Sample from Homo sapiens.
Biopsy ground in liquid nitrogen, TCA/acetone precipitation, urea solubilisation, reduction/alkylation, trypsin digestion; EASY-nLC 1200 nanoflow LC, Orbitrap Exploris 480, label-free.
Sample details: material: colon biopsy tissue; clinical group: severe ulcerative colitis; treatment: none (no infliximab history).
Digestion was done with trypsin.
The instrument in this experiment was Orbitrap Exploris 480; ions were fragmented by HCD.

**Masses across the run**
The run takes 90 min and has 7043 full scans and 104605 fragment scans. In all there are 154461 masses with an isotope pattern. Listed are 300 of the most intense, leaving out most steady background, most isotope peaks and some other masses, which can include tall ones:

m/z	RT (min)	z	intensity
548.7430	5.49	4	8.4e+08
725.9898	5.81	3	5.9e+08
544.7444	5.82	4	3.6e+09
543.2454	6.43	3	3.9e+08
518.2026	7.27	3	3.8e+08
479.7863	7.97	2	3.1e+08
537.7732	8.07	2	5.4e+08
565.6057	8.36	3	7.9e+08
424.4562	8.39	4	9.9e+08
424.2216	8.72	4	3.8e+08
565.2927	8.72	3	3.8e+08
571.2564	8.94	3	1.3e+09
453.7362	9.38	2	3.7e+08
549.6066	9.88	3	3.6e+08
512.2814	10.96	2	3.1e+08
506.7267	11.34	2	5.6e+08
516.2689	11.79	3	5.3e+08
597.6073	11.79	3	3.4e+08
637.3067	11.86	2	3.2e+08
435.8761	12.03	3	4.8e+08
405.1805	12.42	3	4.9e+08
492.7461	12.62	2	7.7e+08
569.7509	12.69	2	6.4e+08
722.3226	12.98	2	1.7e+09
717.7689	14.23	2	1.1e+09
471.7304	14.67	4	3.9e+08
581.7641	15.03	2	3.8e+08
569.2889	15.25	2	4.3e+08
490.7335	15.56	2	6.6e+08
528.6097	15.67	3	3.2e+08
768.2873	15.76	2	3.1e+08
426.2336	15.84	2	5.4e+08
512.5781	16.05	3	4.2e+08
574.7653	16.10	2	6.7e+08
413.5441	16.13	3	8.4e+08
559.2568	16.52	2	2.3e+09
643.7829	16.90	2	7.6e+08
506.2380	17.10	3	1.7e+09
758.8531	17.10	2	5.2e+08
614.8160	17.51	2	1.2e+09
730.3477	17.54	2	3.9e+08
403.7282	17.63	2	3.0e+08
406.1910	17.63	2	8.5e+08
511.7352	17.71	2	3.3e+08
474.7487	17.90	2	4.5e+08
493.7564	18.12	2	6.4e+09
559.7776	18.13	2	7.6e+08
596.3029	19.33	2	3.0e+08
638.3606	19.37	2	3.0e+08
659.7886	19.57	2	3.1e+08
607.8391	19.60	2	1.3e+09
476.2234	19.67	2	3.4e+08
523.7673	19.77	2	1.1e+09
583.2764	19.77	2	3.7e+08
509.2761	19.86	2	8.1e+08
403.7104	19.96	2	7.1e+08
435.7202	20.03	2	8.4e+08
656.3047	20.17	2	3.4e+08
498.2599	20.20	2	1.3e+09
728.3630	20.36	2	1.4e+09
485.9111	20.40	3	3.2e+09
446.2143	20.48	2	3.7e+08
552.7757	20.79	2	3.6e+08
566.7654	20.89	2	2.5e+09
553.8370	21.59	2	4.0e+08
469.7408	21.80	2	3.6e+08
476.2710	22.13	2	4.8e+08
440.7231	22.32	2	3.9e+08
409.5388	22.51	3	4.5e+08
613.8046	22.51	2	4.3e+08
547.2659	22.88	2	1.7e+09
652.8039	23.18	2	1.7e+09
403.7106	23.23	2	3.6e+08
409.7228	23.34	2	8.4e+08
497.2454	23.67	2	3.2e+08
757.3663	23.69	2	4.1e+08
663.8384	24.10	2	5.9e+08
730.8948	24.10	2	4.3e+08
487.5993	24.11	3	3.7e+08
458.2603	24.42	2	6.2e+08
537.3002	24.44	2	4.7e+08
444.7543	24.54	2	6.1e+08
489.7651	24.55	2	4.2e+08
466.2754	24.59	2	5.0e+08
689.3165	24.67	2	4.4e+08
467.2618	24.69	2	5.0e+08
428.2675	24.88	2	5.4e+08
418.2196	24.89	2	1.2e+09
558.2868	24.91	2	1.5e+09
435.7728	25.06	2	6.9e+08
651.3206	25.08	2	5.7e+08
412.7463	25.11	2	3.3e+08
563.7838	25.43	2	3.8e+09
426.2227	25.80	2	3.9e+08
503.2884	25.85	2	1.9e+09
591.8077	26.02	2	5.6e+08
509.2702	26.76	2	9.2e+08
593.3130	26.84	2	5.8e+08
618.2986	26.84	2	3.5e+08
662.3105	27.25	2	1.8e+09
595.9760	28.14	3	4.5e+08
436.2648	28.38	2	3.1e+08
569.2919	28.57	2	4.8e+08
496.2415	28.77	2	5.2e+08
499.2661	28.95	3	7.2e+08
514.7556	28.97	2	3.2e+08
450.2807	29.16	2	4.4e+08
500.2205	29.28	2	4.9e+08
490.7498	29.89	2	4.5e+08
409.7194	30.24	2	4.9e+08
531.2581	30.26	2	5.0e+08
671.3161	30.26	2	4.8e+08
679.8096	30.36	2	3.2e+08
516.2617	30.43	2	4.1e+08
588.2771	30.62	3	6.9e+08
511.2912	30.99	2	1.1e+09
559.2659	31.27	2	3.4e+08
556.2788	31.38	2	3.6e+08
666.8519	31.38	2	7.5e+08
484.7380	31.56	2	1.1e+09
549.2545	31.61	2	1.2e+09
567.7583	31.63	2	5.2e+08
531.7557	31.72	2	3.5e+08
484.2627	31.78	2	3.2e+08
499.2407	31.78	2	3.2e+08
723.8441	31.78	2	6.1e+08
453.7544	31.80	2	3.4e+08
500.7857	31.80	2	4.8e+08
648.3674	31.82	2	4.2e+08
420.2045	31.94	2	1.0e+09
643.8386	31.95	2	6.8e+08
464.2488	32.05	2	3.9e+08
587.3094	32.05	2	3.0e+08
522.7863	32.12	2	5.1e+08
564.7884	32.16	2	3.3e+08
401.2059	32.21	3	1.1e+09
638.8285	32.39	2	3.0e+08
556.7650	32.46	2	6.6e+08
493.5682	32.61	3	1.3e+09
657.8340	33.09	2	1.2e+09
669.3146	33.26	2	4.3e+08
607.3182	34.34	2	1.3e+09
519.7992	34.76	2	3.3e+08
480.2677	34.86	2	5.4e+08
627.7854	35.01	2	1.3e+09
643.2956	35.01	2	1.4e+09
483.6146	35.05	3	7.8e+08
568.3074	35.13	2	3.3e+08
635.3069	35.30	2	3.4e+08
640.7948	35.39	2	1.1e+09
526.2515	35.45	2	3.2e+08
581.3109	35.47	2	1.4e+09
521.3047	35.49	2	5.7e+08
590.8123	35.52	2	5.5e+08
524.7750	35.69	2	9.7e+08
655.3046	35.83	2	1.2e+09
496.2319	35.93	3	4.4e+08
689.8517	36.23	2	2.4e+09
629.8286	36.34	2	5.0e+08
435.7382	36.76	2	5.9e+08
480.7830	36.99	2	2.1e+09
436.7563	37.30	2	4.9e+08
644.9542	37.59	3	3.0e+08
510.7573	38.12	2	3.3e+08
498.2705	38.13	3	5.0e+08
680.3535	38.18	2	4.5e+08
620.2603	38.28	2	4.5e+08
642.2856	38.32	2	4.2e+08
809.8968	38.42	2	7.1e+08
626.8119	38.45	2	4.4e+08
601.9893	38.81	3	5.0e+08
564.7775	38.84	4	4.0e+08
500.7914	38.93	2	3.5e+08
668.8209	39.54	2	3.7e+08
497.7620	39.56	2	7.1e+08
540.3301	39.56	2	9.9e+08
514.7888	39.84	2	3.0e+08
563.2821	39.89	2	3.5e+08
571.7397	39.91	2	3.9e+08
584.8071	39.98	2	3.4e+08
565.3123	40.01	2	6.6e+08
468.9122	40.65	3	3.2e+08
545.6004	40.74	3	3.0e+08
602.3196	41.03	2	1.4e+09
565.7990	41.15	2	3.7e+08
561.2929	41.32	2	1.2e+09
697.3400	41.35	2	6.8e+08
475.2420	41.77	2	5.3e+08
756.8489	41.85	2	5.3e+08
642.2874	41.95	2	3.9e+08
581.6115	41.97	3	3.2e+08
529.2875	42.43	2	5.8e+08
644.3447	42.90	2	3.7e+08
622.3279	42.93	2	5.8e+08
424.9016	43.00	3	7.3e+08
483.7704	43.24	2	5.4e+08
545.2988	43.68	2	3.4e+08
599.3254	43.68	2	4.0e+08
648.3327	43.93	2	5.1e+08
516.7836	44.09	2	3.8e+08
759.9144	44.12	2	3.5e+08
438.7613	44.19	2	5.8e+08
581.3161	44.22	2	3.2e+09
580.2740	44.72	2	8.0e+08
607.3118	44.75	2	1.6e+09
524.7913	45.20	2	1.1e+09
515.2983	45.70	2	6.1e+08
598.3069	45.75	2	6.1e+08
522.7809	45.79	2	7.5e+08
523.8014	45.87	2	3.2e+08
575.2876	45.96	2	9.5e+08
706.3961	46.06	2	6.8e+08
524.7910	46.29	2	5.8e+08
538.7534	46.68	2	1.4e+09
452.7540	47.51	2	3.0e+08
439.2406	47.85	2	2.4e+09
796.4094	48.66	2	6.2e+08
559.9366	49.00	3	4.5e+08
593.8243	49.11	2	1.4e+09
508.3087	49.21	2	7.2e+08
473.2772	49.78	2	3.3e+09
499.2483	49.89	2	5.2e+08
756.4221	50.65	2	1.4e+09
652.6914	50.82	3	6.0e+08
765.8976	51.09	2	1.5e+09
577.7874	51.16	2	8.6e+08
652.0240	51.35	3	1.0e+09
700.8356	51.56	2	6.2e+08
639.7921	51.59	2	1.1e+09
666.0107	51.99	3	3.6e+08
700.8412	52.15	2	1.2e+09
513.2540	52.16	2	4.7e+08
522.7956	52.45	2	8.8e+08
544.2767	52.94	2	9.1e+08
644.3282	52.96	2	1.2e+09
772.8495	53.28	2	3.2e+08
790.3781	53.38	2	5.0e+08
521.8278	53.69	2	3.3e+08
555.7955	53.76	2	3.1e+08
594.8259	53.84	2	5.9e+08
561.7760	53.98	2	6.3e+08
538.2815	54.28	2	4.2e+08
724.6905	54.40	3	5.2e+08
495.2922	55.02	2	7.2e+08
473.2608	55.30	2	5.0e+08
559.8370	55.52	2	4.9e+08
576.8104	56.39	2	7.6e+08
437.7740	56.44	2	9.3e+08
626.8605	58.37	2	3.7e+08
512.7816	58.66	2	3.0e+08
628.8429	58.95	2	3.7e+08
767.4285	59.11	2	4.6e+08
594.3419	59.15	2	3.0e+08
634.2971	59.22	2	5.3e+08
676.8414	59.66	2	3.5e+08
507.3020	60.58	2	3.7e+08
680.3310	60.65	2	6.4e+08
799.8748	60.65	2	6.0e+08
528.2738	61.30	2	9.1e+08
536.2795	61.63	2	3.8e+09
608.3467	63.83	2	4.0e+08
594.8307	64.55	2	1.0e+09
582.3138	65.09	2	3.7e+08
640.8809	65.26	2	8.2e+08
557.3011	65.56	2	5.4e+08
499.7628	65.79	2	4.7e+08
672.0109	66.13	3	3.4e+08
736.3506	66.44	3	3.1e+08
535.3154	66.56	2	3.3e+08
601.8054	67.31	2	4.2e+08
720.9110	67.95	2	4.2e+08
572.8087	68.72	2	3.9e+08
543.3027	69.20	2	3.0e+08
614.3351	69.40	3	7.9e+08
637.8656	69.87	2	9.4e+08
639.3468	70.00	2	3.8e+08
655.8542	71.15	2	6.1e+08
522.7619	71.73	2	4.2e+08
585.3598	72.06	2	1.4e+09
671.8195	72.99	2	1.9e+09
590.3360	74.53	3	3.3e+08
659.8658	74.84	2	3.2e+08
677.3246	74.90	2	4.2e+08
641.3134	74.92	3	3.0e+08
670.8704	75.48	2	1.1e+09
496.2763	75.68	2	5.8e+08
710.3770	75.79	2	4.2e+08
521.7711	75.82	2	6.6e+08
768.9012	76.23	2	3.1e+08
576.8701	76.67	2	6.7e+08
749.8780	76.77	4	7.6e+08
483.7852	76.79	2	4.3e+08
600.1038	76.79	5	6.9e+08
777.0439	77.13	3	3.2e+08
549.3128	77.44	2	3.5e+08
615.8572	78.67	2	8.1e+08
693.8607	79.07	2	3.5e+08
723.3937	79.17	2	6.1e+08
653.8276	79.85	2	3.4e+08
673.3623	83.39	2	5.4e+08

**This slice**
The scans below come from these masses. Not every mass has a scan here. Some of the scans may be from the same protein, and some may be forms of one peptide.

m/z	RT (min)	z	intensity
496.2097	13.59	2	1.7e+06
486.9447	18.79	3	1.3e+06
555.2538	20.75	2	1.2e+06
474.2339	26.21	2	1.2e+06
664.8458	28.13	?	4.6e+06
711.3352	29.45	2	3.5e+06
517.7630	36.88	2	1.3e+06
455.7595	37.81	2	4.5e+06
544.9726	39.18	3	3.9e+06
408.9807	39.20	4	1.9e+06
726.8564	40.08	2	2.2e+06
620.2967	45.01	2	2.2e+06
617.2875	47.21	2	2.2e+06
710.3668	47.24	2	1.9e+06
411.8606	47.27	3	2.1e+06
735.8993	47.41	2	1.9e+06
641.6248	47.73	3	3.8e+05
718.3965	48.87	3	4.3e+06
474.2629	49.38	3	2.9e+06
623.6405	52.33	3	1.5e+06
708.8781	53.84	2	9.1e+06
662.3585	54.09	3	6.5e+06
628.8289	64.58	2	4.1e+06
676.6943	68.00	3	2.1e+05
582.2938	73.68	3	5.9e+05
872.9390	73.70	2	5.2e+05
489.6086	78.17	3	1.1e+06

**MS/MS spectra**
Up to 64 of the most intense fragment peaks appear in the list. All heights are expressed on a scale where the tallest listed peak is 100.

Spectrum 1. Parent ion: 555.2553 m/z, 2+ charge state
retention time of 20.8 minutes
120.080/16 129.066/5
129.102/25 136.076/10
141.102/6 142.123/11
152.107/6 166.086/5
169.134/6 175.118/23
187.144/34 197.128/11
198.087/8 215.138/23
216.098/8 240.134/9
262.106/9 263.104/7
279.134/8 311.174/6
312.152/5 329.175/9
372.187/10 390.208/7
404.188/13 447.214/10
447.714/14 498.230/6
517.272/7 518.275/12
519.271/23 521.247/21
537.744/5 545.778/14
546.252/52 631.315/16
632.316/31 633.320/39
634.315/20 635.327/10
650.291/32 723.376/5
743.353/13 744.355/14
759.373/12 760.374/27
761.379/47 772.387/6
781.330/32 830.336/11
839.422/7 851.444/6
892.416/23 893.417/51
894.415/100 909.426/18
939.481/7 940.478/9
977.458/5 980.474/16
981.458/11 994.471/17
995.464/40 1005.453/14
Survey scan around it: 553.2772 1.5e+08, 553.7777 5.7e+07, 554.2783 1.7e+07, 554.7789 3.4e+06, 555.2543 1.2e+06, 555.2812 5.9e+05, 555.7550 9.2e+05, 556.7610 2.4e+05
Ranking:
1. QSLMEMQSR | high
Peak identities: 175.118 = y1, 198.087 = b2-H2O, 216.098 = b2, 311.174 = b3-H2O, 312.152 = b3-NH3, 390.208 = y3, 447.714 = y7(2+), 521.247 = y4, 546.252 = p-H2O(2+), 650.291 = y5, 781.330 = y6, 894.415 = y7

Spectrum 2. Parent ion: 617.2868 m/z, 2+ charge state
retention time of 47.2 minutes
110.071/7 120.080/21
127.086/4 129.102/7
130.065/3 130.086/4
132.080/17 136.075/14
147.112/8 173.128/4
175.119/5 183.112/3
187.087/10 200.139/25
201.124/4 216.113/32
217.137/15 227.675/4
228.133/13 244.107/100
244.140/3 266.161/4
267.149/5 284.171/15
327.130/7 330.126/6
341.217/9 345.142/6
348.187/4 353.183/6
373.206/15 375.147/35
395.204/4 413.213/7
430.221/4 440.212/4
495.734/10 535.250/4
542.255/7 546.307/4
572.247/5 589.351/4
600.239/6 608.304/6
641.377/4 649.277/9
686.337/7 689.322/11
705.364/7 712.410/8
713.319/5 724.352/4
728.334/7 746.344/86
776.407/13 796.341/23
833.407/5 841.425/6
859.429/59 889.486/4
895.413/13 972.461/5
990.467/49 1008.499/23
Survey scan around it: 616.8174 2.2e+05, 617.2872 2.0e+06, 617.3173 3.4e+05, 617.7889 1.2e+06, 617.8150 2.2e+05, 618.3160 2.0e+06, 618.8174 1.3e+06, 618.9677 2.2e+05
Ranking:
1. GWMIGFEEHK | high
Peak identities: 110.071 = Imm-H, 120.080 = Imm-F, 129.102 = y1-H2O, 130.086 = y1-NH3, 147.112 = y1, 216.113 = a2, 244.107 = b2, 266.161 = y2-H2O, 284.171 = y2, 375.147 = b3, 395.204 = y3-H2O, 413.213 = y3, 430.221 = y7(2+), 495.734 = y8(2+), 542.255 = y4, 689.322 = y5, 728.334 = y6-H2O, 746.344 = y6, 841.425 = y7-H2O, 859.429 = y7, 972.461 = y8-H2O, 990.467 = y8

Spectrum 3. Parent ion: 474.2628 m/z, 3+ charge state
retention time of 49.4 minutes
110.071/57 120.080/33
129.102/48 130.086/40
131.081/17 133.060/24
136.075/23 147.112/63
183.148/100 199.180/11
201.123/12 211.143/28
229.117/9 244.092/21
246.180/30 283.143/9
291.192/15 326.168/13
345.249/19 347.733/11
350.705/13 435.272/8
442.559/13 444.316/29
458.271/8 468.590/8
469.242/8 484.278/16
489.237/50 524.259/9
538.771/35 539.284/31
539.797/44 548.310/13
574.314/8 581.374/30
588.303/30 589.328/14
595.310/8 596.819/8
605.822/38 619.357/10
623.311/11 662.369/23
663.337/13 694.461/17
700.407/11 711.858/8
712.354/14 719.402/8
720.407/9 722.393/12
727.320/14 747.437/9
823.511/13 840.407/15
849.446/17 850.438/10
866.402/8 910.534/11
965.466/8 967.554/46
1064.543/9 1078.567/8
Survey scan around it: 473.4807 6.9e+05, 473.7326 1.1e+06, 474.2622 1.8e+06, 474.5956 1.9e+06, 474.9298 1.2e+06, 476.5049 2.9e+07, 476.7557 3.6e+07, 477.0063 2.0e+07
Ranking:
1. PLDQGSELHVVVK | high
Peak identities: 110.071 = Imm-H, 129.102 = y1-H2O, 130.086 = y1-NH3, 147.112 = y1, 183.148 = a2, 201.123 = internal-LD-CO, 211.143 = b2, 229.117 = internal-LD, 244.092 = internal-DQ, 246.180 = y2, 291.192 = y5(2+), 326.168 = b3, 345.249 = y3, 347.733 = y6(2+), 435.272 = internal-HVVV, 444.316 = y4, 468.590 = p-NH3(3+), 484.278 = y9(2+), 489.237 = b9(2+), 538.771 = b10(2+), 539.797 = y10-NH3(2+), 548.310 = y10(2+), 581.374 = y5, 588.303 = b11(2+), 596.819 = y11-H2O(2+), 605.822 = y11(2+), 662.369 = y12(2+), 694.461 = y6, 727.320 = b7, 823.511 = y7, 840.407 = b8, 910.534 = y8, 967.554 = y9

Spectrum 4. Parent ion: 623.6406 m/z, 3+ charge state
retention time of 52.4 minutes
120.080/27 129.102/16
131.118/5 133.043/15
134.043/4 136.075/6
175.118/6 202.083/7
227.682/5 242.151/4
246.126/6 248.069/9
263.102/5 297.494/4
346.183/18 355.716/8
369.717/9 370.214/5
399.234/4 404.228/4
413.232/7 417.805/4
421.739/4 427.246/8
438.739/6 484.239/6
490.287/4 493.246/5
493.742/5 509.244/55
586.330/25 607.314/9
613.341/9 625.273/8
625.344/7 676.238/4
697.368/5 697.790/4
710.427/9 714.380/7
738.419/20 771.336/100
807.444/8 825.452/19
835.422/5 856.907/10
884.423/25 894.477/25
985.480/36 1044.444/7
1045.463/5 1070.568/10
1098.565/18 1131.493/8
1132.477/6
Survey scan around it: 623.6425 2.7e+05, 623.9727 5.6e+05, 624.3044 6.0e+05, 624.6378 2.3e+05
Ranking:
1. GVNRPTISC(+57.02)IFDYGNR | high
Peak identities: 120.080 = Imm-F, 129.102 = a2, 133.043 = Imm-C(cam), 136.075 = Imm-Y, 175.118 = y1, 248.069 = internal-SC(+57.02), 263.102 = internal-FD, 346.183 = y3, 369.717 = b7(2+), 404.228 = b8-H2O(2+), 413.232 = b8(2+), 427.246 = b4, 484.239 = b9-H2O(2+), 493.246 = b9(2+), 509.244 = y4, 625.344 = b6, 710.427 = a7, 738.419 = b7, 771.336 = y6, 807.444 = b8-H2O, 825.452 = b8, 856.907 = y14(2+), 884.423 = y7, 985.480 = b9, 1044.444 = y8, 1070.568 = a10, 1098.565 = b10, 1131.493 = y9

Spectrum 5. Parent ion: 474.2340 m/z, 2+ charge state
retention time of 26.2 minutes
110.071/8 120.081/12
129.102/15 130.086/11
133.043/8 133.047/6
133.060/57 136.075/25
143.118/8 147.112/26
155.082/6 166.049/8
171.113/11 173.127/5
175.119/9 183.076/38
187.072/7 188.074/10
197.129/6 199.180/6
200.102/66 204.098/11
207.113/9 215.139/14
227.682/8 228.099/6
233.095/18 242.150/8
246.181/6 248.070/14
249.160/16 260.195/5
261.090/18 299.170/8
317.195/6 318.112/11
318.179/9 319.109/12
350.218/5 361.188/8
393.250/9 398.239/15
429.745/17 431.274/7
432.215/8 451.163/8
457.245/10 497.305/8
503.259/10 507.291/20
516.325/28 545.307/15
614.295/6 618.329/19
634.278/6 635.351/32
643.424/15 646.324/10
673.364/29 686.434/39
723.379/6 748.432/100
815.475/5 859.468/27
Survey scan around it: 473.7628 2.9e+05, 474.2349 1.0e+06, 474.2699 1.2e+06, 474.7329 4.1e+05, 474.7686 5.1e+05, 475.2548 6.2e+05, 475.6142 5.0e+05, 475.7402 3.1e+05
Ranking:
1. VALNVSC(+57.02)AN | medium
Peak identities: 133.043 = Imm-C(cam), 133.060 = y1, 143.118 = a2, 171.113 = b2, 187.072 = y2-NH3, 204.098 = y2, 398.239 = b4, 451.163 = y4, 497.305 = b5

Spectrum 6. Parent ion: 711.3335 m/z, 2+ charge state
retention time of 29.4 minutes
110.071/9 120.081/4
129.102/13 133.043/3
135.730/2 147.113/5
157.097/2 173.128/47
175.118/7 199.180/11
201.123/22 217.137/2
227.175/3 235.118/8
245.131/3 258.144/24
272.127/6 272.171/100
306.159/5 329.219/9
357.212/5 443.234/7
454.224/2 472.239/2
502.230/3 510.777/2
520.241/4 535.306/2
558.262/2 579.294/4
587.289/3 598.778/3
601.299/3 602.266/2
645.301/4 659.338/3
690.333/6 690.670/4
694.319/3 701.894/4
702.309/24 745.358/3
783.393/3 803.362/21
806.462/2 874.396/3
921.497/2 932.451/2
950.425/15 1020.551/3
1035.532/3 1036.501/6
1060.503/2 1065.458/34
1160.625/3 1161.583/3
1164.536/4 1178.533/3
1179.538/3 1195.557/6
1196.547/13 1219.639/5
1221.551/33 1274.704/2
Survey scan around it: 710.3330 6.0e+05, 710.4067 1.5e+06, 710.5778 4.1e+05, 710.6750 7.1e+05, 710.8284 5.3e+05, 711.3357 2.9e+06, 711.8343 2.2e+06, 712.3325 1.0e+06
Ranking:
1. TVGVDFTGSNGDPR | high
Peak identities: 120.081 = Imm-F, 129.102 = internal-VG-CO, 157.097 = internal-VG, 173.128 = a2, 175.118 = y1, 201.123 = b2, 258.144 = b3, 272.171 = y2, 329.219 = a4, 357.212 = b4, 454.224 = b5-H2O, 472.239 = b5, 558.262 = y5, 601.299 = b6-H2O, 602.266 = y12-H2O(2+), 702.309 = y7, 803.362 = y8, 950.425 = y9, 1065.458 = y10, 1221.551 = y12

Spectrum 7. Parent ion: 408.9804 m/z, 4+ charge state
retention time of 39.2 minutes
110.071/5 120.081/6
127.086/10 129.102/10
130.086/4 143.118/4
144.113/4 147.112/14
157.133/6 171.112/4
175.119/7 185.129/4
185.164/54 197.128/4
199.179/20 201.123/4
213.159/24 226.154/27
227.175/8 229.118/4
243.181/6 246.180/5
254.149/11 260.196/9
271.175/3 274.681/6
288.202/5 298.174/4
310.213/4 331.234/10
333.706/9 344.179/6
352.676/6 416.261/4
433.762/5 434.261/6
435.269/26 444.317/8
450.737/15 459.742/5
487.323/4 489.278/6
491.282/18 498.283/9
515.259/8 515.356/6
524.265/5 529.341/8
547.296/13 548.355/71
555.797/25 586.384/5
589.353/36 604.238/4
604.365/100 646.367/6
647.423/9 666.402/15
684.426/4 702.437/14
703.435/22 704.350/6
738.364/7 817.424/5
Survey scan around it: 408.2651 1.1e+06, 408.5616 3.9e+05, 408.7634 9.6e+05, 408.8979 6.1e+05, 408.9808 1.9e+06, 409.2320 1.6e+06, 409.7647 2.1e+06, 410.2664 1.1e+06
Ranking:
1. THHLSQITEAALALK | fairly high
Peak identities: 110.071 = Imm-H, 129.102 = y1-H2O, 130.086 = y1-NH3, 147.112 = y1, 260.196 = y2, 331.234 = y3, 352.676 = b6(2+), 444.317 = y4, 450.737 = b8-H2O(2+), 459.742 = b8(2+), 515.259 = b9-H2O(2+), 515.356 = y5, 524.265 = b9(2+), 586.384 = y6, 704.350 = b6, 817.424 = b7

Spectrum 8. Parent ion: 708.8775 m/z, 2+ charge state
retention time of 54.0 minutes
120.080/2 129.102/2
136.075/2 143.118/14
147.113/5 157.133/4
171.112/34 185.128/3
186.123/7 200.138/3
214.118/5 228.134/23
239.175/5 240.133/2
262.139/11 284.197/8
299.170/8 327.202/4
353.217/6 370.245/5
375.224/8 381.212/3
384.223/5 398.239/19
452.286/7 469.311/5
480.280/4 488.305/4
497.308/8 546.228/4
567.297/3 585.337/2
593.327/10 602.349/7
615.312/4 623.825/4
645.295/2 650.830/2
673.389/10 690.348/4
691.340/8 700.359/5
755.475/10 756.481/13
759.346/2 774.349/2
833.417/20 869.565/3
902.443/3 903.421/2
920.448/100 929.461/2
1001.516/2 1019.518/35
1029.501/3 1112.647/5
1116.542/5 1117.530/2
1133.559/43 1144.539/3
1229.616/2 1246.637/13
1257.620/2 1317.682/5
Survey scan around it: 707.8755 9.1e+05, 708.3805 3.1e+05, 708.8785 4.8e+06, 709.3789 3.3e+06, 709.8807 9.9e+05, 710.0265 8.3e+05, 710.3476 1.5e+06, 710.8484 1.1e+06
Ranking:
1. VALNVSC(+57.02)ANLLDK | high
Peak identities: 129.102 = y1-H2O, 143.118 = a2, 147.113 = y1, 157.133 = internal-AL-CO, 171.112 = b2, 185.128 = internal-AL, 186.123 = internal-NV-CO, 200.138 = internal-LN-CO, 214.118 = internal-NV, 228.134 = internal-LN, 262.139 = y2, 284.197 = b3, 299.170 = internal-ALN, 327.202 = internal-LNV, 370.245 = a4, 375.224 = y3, 381.212 = b4-NH3, 398.239 = b4, 469.311 = a5, 480.280 = b5-NH3, 488.305 = y4, 497.308 = b5, 602.349 = y5, 615.312 = y11-NH3(2+), 623.825 = y11(2+), 650.830 = y12-NH3(2+), 673.389 = y6, 700.359 = p-NH3(2+), 833.417 = y7, 902.443 = y8-H2O, 903.421 = y8-NH3, 920.448 = y8, 1001.516 = y9-H2O, 1019.518 = y9, 1116.542 = y10-NH3, 1133.559 = y10, 1229.616 = y11-NH3, 1246.637 = y11, 1317.682 = y12

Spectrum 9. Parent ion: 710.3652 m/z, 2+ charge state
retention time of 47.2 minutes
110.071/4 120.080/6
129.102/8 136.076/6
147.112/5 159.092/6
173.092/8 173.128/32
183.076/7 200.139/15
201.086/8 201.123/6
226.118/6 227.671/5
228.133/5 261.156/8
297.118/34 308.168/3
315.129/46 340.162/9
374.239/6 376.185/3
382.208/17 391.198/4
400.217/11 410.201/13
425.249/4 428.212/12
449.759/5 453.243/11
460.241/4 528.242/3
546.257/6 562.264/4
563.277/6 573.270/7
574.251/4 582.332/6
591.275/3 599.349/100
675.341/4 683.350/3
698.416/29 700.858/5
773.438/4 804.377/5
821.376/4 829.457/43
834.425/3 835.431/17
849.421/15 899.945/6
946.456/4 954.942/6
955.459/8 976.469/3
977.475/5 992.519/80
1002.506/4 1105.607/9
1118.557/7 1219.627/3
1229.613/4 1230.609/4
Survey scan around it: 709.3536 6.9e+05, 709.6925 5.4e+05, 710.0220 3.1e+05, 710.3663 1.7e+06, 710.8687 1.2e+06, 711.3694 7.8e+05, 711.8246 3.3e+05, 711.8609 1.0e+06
Ranking:
1. EANIYMVPQNIK | high
Peak identities: 129.102 = y1-H2O, 136.076 = Imm-Y, 147.112 = y1, 173.092 = a2, 183.076 = b2-H2O, 200.139 = internal-NI-CO, 201.086 = b2, 226.118 = internal-PQ, 228.133 = internal-NI, 297.118 = b3-H2O, 315.129 = b3, 340.162 = internal-PQN, 374.239 = y3, 391.198 = internal-NIY, 400.217 = a4, 410.201 = b4-H2O, 428.212 = b4, 453.243 = internal-PQNI, 563.277 = a5, 573.270 = b5-H2O, 574.251 = b5-NH3, 591.275 = b5, 599.349 = y5, 698.416 = y6, 821.376 = b7, 829.457 = y7, 992.519 = y8, 1105.607 = y9

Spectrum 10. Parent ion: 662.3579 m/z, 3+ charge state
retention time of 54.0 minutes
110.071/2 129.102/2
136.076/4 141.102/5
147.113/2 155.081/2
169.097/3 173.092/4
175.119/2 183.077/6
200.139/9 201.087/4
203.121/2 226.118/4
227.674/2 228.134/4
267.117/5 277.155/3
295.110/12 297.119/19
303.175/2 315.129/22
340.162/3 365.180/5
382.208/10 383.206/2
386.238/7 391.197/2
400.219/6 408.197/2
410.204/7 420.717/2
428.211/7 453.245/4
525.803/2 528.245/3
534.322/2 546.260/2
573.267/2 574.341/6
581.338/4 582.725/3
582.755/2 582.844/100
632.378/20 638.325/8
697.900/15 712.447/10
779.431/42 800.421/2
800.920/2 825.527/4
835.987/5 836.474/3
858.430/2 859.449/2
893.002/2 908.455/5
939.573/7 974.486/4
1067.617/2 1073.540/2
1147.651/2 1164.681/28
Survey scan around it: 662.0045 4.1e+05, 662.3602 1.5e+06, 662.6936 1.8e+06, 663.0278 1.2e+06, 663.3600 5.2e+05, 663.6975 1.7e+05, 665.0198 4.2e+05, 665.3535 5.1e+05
Against scan 9, the neutral mass is about 565.34 Da heavier. Recurring here: scan 9's b2, b3 and b4. Moved by the same mass: scan 9's y1 to 712.447 (y6 here), y3 to 939.573 (y8 here), y5 to 1164.681 (y10 here).
Ranking:
1. EANIYMVPQNIKPALQR | high
Peak identities: 136.076 = Imm-Y, 141.102 = internal-PA-CO, 169.097 = internal-PA, 173.092 = a2, 175.119 = y1, 183.077 = b2-H2O, 200.139 = internal-NI-CO, 201.087 = b2, 226.118 = internal-PQ, 228.134 = internal-NI, 267.117 = internal-YM-CO, 277.155 = internal-IY, 295.110 = internal-YM, 297.119 = b3-H2O, 303.175 = y2, 315.129 = b3, 340.162 = internal-PQN, 391.197 = internal-NIY, 400.219 = a4, 408.197 = internal-IYM, 410.204 = b4-H2O, 428.211 = b4, 453.245 = internal-PQNI, 525.803 = y9-NH3(2+), 534.322 = y9(2+), 573.267 = b5-H2O, 581.338 = internal-PQNIK, 582.844 = y10(2+), 632.378 = y11(2+), 697.900 = y12(2+), 712.447 = y6, 779.431 = y13(2+), 825.527 = y7, 893.002 = y15(2+), 939.573 = y8, 1067.617 = y9, 1147.651 = y10-NH3, 1164.681 = y10

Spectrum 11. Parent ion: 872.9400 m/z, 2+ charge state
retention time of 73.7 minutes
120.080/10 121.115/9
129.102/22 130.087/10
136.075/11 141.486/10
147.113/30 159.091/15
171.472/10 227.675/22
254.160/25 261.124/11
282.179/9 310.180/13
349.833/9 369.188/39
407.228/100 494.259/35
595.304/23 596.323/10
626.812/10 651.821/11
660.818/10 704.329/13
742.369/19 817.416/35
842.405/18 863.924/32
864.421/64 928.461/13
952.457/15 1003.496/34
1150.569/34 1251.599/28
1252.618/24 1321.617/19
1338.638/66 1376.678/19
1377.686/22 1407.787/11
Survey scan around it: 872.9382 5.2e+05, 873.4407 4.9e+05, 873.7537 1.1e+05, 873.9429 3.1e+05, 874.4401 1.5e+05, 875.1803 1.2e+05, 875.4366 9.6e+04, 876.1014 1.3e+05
Ranking:
1. RPDTSFLWFTSPYK | high
Peak identities: 120.080 = Imm-F, 129.102 = y1-H2O, 130.087 = y1-NH3, 136.075 = Imm-Y, 147.113 = y1, 159.091 = Imm-W, 254.160 = b2, 261.124 = internal-PY, 310.180 = y2, 369.188 = b3, 407.228 = y3, 494.259 = y4, 595.304 = y5, 660.818 = b11-H2O(2+), 704.329 = b6, 742.369 = y6, 817.416 = b7, 863.924 = p-H2O(2+), 864.421 = p-NH3(2+), 928.461 = y7, 1003.496 = b8, 1150.569 = b9, 1251.599 = b10, 1321.617 = b11-NH3, 1338.638 = b11, 1376.678 = y11, 1377.686 = y11 isotope

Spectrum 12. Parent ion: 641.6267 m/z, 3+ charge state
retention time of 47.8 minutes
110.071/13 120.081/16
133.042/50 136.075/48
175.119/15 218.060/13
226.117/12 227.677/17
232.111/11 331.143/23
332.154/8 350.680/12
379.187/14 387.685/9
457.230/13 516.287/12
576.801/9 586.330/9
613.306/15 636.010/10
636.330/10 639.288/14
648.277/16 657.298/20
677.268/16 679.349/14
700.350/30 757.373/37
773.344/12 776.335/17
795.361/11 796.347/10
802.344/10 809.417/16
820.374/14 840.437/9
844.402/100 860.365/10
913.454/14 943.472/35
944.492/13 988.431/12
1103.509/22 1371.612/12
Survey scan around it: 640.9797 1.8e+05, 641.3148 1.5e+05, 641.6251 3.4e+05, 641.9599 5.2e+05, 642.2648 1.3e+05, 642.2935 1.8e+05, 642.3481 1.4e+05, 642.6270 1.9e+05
Ranking:
1. C(+57.02)GLPQTYC(+57.02)VSGPNQWR | high
Peak identities: 133.042 = a1, 136.075 = Imm-Y, 175.119 = y1, 218.060 = b2, 226.117 = internal-PQ, 331.143 = b3, 350.680 = y5(2+), 379.187 = y6(2+), 639.288 = b6-H2O, 657.298 = b6, 700.350 = y5, 757.373 = y6, 802.344 = b7-H2O, 820.374 = b7, 844.402 = y7, 943.472 = y8, 1103.509 = y9

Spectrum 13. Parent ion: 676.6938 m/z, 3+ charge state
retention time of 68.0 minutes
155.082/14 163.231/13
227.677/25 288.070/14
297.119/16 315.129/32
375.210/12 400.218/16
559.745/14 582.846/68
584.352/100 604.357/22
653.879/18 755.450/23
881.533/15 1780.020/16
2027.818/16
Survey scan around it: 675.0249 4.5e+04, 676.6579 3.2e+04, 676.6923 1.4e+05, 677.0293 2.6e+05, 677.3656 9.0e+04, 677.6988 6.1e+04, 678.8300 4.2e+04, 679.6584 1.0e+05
Ranking:
1. EANIYMVPQNIK(+43.01)PALQR | low
Peak identities: 297.119 = b3-H2O, 315.129 = b3, 584.352 = y5, 604.357 = y10(2+), 653.879 = y11(2+), 755.450 = y6

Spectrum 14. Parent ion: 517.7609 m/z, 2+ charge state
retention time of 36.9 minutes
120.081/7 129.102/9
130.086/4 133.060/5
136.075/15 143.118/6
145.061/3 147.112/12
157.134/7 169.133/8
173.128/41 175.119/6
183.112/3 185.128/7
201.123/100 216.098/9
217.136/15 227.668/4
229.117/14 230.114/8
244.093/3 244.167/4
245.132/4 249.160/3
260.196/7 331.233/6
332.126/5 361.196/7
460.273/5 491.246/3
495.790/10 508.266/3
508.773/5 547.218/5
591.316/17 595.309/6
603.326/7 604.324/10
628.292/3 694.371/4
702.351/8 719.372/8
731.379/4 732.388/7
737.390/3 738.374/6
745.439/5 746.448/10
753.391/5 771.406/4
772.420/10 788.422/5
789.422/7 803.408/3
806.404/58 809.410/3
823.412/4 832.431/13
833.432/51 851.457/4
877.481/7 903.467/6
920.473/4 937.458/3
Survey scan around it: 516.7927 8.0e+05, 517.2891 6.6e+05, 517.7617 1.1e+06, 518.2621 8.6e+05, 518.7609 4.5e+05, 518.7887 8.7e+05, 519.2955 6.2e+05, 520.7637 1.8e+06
Ranking:
1. DLSQMEALK | high
Peak identities: 129.102 = y1-H2O, 130.086 = y1-NH3, 147.112 = y1, 201.123 = a2, 229.117 = b2, 260.196 = y2, 331.233 = y3, 332.126 = internal-MEA, 460.273 = y4, 591.316 = y5, 702.351 = y6-NH3, 719.372 = y6, 806.404 = y7

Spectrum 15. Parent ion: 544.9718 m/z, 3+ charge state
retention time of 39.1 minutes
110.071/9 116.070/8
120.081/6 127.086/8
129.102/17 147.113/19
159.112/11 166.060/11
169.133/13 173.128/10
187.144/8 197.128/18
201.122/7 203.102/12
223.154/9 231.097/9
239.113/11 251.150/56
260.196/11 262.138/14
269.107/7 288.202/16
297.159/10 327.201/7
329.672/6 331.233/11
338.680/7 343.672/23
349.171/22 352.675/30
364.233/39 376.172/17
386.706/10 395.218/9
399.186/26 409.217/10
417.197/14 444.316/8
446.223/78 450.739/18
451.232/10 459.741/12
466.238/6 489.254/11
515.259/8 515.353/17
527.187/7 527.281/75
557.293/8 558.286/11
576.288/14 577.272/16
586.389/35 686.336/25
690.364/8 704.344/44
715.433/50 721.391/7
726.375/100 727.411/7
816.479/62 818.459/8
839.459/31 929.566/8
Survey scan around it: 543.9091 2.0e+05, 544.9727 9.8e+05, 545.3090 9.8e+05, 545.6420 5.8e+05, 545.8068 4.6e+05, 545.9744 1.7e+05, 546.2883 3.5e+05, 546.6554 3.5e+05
The same neutral mass as scan 7, in a different charge state and at about the same time. Shared peaks include that scan's b6(2+), b8(2+), y1, y2, y3, y4, y5 and y6.
Ranking:
1. THHLSQITEAALALK | high
Peak identities: 110.071 = Imm-H, 129.102 = y1-H2O, 147.113 = y1, 239.113 = b2, 260.196 = y2, 327.201 = internal-AALA, 331.233 = y3, 343.672 = b6-H2O(2+), 352.675 = b6(2+), 376.172 = b3, 409.217 = b7(2+), 444.316 = y4, 450.739 = b8-H2O(2+), 451.232 = b8-NH3(2+), 459.741 = b8(2+), 466.238 = internal-HLSQ, 489.254 = b4, 515.259 = b9-H2O(2+), 515.353 = y5, 576.288 = b5, 586.389 = y6, 686.336 = b6-H2O, 704.344 = b6, 715.433 = y7, 816.479 = y8, 929.566 = y9

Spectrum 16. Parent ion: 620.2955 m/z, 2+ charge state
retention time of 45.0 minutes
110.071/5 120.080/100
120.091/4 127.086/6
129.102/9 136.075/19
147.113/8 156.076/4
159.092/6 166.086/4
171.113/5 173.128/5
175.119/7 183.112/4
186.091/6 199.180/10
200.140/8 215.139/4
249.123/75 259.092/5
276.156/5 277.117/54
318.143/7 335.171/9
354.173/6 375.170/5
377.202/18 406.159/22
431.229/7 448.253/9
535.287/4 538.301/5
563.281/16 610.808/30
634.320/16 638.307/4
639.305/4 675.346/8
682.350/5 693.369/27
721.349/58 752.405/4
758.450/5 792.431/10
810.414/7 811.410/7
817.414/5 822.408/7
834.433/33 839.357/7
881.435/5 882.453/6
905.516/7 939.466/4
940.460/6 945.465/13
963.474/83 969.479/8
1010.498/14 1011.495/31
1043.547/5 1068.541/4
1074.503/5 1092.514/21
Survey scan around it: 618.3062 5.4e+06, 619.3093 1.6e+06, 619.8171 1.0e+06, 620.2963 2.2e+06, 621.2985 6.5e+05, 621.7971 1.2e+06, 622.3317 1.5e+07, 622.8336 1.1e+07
Ranking:
1. FEELSAWTEK | high
Peak identities: 120.080 = Imm-F, 129.102 = y1-H2O, 147.113 = y1, 159.092 = Imm-W, 249.123 = a2, 259.092 = internal-EE, 276.156 = y2, 277.117 = b2, 377.202 = y3, 406.159 = b3, 563.281 = y4, 634.320 = y5, 721.349 = y6, 817.414 = y7-NH3, 834.433 = y7, 945.465 = y8-H2O, 963.474 = y8, 1074.503 = y9-H2O, 1092.514 = y9

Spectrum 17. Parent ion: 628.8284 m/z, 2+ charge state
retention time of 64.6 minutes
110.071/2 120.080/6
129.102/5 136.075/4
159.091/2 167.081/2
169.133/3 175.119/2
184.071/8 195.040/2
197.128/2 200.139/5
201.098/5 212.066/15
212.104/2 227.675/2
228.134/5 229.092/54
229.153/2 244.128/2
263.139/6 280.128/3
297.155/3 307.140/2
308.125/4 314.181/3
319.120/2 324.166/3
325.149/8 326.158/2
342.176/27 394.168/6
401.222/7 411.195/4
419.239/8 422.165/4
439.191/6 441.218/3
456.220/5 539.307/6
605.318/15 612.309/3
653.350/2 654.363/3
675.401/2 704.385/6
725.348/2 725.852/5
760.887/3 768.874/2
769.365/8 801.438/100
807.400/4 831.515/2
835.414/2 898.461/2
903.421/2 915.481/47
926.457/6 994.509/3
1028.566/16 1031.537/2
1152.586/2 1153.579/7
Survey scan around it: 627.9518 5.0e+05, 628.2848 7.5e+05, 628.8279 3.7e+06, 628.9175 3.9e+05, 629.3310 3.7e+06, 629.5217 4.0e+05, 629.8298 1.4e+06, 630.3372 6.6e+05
Ranking:
1. NNLNPVWRPF | high
Peak identities: 120.080 = Imm-F, 159.091 = Imm-W, 169.133 = internal-PV-CO, 197.128 = internal-PV, 200.139 = internal-NL-CO, 201.098 = a2, 212.066 = b2-NH3, 212.104 = internal-NP, 228.134 = internal-NL, 229.092 = b2, 263.139 = y2, 314.181 = a3, 324.166 = b3-H2O, 325.149 = b3-NH3, 342.176 = b3, 401.222 = y6(2+), 419.239 = y3, 439.191 = b4-NH3, 456.220 = b4, 539.307 = internal-PVWR, 605.318 = y4, 704.385 = y5, 801.438 = y6, 898.461 = y7-NH3, 915.481 = y7, 994.509 = b8, 1028.566 = y8

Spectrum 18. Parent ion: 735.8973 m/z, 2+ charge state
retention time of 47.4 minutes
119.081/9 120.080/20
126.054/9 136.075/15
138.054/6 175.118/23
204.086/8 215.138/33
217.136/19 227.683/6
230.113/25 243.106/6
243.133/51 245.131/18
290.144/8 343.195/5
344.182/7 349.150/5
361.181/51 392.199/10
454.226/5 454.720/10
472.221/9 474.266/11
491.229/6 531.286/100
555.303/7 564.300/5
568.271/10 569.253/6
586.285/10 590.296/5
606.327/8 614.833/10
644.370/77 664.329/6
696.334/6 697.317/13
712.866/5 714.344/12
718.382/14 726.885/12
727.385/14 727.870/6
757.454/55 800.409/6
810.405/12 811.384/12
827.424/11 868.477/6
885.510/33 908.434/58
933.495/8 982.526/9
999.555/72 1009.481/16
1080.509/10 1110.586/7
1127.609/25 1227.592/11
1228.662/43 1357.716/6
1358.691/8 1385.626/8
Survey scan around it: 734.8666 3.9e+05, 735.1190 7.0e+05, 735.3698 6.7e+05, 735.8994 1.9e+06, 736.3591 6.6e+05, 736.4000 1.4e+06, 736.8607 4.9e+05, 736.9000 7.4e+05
Ranking:
1. IETQNQLLGIADR | high
Peak identities: 175.118 = y1, 215.138 = a2, 230.113 = internal-TQ, 243.106 = internal-QN, 243.133 = b2, 290.144 = y2, 344.182 = b3, 361.181 = y3, 454.226 = b4-H2O, 474.266 = y4, 531.286 = y5, 555.303 = y10-H2O(2+), 568.271 = b5-H2O, 569.253 = b5-NH3, 586.285 = b5, 606.327 = y11-NH3(2+), 614.833 = y11(2+), 644.370 = y6, 696.334 = b6-H2O, 697.317 = b6-NH3, 714.344 = b6, 726.885 = p-H2O(2+), 727.385 = p-NH3(2+), 757.454 = y7, 810.405 = b7-NH3, 827.424 = b7, 868.477 = y8-NH3, 885.510 = y8, 982.526 = y9-NH3, 999.555 = y9, 1110.586 = y10-NH3, 1127.609 = y10, 1228.662 = y11, 1357.716 = y12
Likely also present: MLFATPPSSTYEK (2+), giving 245.131 = b2, 392.199 = b3, 811.384 = y7, 908.434 = y8, 1009.481 = y9, 1227.592 = y11

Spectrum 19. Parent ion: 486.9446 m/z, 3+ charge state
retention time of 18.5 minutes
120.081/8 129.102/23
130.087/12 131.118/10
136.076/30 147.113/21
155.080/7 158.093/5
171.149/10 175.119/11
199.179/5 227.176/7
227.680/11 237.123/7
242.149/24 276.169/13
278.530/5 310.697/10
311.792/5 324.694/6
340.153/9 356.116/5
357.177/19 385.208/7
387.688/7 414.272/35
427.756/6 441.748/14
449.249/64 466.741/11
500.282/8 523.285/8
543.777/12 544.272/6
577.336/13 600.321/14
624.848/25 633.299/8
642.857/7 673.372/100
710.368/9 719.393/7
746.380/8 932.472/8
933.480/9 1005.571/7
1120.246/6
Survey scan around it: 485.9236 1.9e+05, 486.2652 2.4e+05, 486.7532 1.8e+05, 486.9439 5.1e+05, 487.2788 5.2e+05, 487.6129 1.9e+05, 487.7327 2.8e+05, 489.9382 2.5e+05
Ranking:
1. LPSRPPPHYPGIK | high
Peak identities: 129.102 = y1-H2O, 130.087 = y1-NH3, 136.076 = Imm-Y, 147.113 = y1, 155.080 = internal-PG, 276.169 = b5(2+), 324.694 = b6(2+), 414.272 = y4, 441.748 = b8(2+), 449.249 = y12(3+), 523.285 = b9(2+), 577.336 = y5, 600.321 = b11(2+), 624.848 = y11(2+), 673.372 = y12(2+)

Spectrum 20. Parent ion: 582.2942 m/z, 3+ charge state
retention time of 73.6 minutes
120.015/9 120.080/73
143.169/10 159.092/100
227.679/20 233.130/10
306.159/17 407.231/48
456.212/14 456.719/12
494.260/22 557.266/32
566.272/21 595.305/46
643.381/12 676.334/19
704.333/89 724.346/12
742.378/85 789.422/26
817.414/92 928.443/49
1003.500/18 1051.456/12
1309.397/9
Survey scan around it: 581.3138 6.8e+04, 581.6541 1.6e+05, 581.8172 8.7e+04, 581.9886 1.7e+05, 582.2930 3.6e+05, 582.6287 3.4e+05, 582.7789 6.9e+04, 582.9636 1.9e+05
The same neutral mass as scan 11, at another charge and at about the same time. The peaks in common include scan 11's b6, b7, b8, y3, y4, y5, y6 and y7.
Ranking:
1. RPDTSFLWFTSPYK | high
Peak identities: 120.080 = Imm-F, 159.092 = Imm-W, 407.231 = y3, 456.212 = y7-NH3(2+), 494.260 = y4, 557.266 = b5, 595.305 = y5, 704.333 = b6, 742.378 = y6, 789.422 = a7, 817.414 = b7, 928.443 = y7, 1003.500 = b8

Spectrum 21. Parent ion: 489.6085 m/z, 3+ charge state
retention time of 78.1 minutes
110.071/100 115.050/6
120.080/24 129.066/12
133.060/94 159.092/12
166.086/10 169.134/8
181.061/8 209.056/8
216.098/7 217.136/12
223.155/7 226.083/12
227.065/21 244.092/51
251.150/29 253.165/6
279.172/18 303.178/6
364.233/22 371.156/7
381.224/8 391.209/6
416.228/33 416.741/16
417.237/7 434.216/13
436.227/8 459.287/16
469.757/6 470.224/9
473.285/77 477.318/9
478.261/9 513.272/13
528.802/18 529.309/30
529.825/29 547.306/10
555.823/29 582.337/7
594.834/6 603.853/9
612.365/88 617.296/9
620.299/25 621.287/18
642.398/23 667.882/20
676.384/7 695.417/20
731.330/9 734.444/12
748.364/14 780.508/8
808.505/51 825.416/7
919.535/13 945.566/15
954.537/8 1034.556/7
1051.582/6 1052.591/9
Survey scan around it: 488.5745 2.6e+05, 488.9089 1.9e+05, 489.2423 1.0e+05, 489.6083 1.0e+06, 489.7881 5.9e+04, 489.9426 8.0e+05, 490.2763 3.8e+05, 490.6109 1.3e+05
Ranking:
1. DQLRPSQLLHLF | high
Peak identities: 110.071 = Imm-H, 120.080 = Imm-F, 166.086 = y1, 216.098 = a2, 223.155 = internal-LH-CO, 226.083 = b2-H2O, 227.065 = b2-NH3, 244.092 = b2, 251.150 = internal-LH, 279.172 = y2, 364.233 = internal-LLH, 416.228 = y3, 469.757 = b8(2+), 477.318 = internal-LLHL, 513.272 = b4, 529.309 = y4, 547.306 = y9-NH3(2+), 555.823 = y9(2+), 594.834 = b10(2+), 603.853 = y10-NH3(2+), 612.365 = y10(2+), 642.398 = y5, 667.882 = y11-NH3(2+), 676.384 = y11(2+), 825.416 = b7, 954.537 = y8, 1034.556 = b9-NH3, 1051.582 = b9

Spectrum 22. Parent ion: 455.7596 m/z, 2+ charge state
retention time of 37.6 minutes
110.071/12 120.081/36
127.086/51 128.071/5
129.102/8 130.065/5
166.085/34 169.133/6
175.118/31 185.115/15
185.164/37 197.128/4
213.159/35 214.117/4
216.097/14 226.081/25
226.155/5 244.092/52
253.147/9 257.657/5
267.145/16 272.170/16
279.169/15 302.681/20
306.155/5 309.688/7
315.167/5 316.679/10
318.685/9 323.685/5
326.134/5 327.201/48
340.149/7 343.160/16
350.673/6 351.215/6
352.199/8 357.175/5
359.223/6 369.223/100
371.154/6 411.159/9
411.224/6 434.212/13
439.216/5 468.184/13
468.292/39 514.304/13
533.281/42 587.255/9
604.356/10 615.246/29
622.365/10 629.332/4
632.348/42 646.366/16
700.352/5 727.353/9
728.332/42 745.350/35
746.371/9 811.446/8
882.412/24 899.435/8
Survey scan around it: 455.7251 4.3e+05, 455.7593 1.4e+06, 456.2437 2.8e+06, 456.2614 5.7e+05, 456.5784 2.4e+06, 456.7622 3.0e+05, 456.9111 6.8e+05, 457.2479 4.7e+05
Ranking:
1. VPAHQVLF | fairly high
Peak identities: 110.071 = Imm-H, 120.081 = Imm-F, 166.085 = y1, 169.133 = a2, 197.128 = b2, 267.145 = b5(2+), 279.169 = y2, 306.155 = internal-PAH, 316.679 = b6(2+), 434.212 = internal-PAHQ, 533.281 = b5, 604.356 = a6, 632.348 = b6, 646.366 = internal-PAHQVL, 811.446 = y7

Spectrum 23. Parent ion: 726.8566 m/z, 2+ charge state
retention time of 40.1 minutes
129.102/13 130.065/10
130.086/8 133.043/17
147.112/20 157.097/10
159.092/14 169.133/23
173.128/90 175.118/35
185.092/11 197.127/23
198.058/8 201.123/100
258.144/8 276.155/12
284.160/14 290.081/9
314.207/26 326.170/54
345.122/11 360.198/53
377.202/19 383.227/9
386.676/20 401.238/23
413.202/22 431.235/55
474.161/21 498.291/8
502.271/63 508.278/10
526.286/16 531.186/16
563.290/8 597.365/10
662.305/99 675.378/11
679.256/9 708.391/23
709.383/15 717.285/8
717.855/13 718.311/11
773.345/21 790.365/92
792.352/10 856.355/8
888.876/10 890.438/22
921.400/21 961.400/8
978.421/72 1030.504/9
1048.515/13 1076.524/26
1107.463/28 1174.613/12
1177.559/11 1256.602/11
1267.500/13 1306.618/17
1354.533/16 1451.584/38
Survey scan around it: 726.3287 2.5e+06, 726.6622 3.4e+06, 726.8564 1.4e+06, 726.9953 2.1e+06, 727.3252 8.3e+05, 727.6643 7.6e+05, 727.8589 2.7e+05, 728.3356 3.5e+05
Compared with scan 16, this peptide measures about 213.12 Da heavier. Shared peaks include scan 16's y1, y2, y3 and y4.
Ranking:
1. GRFEELSAWTEK | fairly high
Peak identities: 129.102 = y1-H2O, 130.086 = y1-NH3, 147.112 = y1, 159.092 = Imm-W, 258.144 = y2-H2O, 276.155 = y2, 377.202 = y3, 563.290 = y4, 717.855 = p-H2O(2+), 890.438 = b8, 1048.515 = a9, 1076.524 = b9, 1177.559 = b10, 1306.618 = b11
Likely also present: TVLSPVEPSC(+57.02)EGMQC(+57.02)AAGQR (3+), giving 175.118 = y1, 201.123 = b2, 314.207 = b3, 360.198 = y3, 401.238 = b4, 431.235 = y4, 498.291 = b5, 502.271 = y5, 597.365 = b6, 662.305 = y6, 790.365 = y7, 921.400 = y8, 978.421 = y9, 1107.463 = y10, 1267.500 = y11, 1354.533 = y12, 1451.584 = y13

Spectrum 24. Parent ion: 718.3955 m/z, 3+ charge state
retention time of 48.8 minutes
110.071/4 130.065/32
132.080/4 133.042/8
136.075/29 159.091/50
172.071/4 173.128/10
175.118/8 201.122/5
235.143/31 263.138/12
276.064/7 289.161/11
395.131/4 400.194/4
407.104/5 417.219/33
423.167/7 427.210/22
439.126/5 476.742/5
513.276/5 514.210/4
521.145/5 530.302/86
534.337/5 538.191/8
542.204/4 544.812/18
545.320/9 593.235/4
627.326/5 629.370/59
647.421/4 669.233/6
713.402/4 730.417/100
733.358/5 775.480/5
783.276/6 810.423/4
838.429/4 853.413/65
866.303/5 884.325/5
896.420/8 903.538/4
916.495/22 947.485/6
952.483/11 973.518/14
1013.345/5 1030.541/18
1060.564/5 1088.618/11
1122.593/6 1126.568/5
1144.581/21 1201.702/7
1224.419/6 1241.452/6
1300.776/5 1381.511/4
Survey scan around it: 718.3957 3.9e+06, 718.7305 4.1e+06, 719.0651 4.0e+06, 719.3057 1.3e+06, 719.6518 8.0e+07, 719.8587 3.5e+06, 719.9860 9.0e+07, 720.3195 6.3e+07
Ranking:
1. LALHVLQQQGLVPEHVESR | high
Peak identities: 110.071 = Imm-H, 175.118 = y1, 427.210 = y7(2+), 476.742 = y8(2+), 534.337 = b5, 544.812 = b10(2+), 647.421 = b6, 775.480 = b7, 810.423 = y14(2+), 853.413 = y7, 903.538 = b8, 952.483 = y8, 1088.618 = b10, 1122.593 = y10, 1201.702 = b11, 1300.776 = b12

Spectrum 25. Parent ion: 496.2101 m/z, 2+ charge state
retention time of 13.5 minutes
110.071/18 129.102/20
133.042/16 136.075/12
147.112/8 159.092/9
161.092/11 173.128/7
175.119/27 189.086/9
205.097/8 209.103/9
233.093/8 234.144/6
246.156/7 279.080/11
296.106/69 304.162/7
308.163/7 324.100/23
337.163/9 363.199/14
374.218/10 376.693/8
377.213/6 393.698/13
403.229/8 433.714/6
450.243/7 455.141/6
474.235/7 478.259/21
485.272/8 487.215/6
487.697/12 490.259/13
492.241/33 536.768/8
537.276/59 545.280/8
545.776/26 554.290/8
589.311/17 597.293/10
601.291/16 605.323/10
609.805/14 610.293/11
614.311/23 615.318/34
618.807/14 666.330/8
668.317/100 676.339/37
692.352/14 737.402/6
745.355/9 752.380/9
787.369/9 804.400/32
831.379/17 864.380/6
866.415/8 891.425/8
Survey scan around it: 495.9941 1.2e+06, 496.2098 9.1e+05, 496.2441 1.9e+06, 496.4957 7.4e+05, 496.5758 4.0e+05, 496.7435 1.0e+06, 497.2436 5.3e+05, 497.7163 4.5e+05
Ranking:
1. C(+57.02)YMYQAR | high
Peak identities: 133.042 = a1, 136.075 = Imm-Y, 175.119 = y1, 246.156 = y2, 296.106 = a2, 324.100 = b2, 374.218 = y3, 455.141 = b3, 487.697 = p-NH3(2+), 537.276 = y4, 668.317 = y5, 831.379 = y6
Likely also present: KLDQEMEQLNHHTTTR (4+), giving 377.213 = y3, 478.259 = y4, 485.272 = b4, 614.311 = b5, 615.318 = y5, 745.355 = b6, 752.380 = y6, 866.415 = y7

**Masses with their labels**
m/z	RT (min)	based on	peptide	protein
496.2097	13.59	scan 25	C(+57.02)YMYQAR	DYSF
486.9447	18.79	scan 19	LPSRPPPHYPGIK	DYSF
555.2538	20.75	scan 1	QSLMEMQSR	OPTN
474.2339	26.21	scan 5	VALNVSC(+57.02)AN (uncertain)	CPNE3, if the peptide is right
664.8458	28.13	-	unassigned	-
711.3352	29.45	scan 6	TVGVDFTGSNGDPR	CPNE3
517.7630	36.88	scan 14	DLSQMEALK	DYSF
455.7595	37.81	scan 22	VPAHQVLF	DYSF
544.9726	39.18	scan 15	THHLSQITEAALALK	DYSF
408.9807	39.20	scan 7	THHLSQITEAALALK	DYSF
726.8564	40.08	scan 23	GRFEELSAWTEK	OPTN
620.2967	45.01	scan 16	FEELSAWTEK	OPTN
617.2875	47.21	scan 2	GWMIGFEEHK	DYSF
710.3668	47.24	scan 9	EANIYMVPQNIK	DYSF
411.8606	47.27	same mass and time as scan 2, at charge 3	GWMIGFEEHK	DYSF
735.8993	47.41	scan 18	IETQNQLLGIADR	DYSF
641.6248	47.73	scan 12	C(+57.02)GLPQTYC(+57.02)VSGPNQWR	DYSF
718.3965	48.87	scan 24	LALHVLQQQGLVPEHVESR	DYSF
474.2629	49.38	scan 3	PLDQGSELHVVVK	DYSF
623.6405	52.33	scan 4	GVNRPTISC(+57.02)IFDYGNR	DYSF
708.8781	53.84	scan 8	VALNVSC(+57.02)ANLLDK	CPNE3
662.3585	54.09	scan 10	EANIYMVPQNIKPALQR	DYSF
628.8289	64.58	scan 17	NNLNPVWRPF	CPNE3
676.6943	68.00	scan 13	EANIYMVPQNIK(+43.01)PALQR (only a guess)	DYSF, if the peptide is right
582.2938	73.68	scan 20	RPDTSFLWFTSPYK	DYSF
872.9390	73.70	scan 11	RPDTSFLWFTSPYK	DYSF
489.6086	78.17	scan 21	DQLRPSQLLHLF	DYSF

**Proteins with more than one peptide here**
- Scans 1, 16 and 23: 3 peptides of Optineurin (OPTN, Q96CV9). These scans cover residues 67-78 and 512-520 of its 577 residues.
- Scans 2, 3, 4, 7, 9, 10, 11, 12, 14, 15, 18, 19, 20, 21, 22, 24 and 25: 15 peptides of Dysferlin (DYSF, O75923). These scans cover residues 58-70, 189-201, 672-684, 745-759, 809-816, 1049-1057, 1136-1151, 1156-1162, 1315-1331, 1678-1705, 1750-1768, 1842-1851 and 2020-2033 of its 2080 residues. Scan 13 may belong here too.
- Scans 6, 8 and 17: 3 peptides of Copine-3 (CPNE3, O75131). These scans cover residues 9-21, 185-194 and 293-306 of its 537 residues. Scan 5 may belong here too.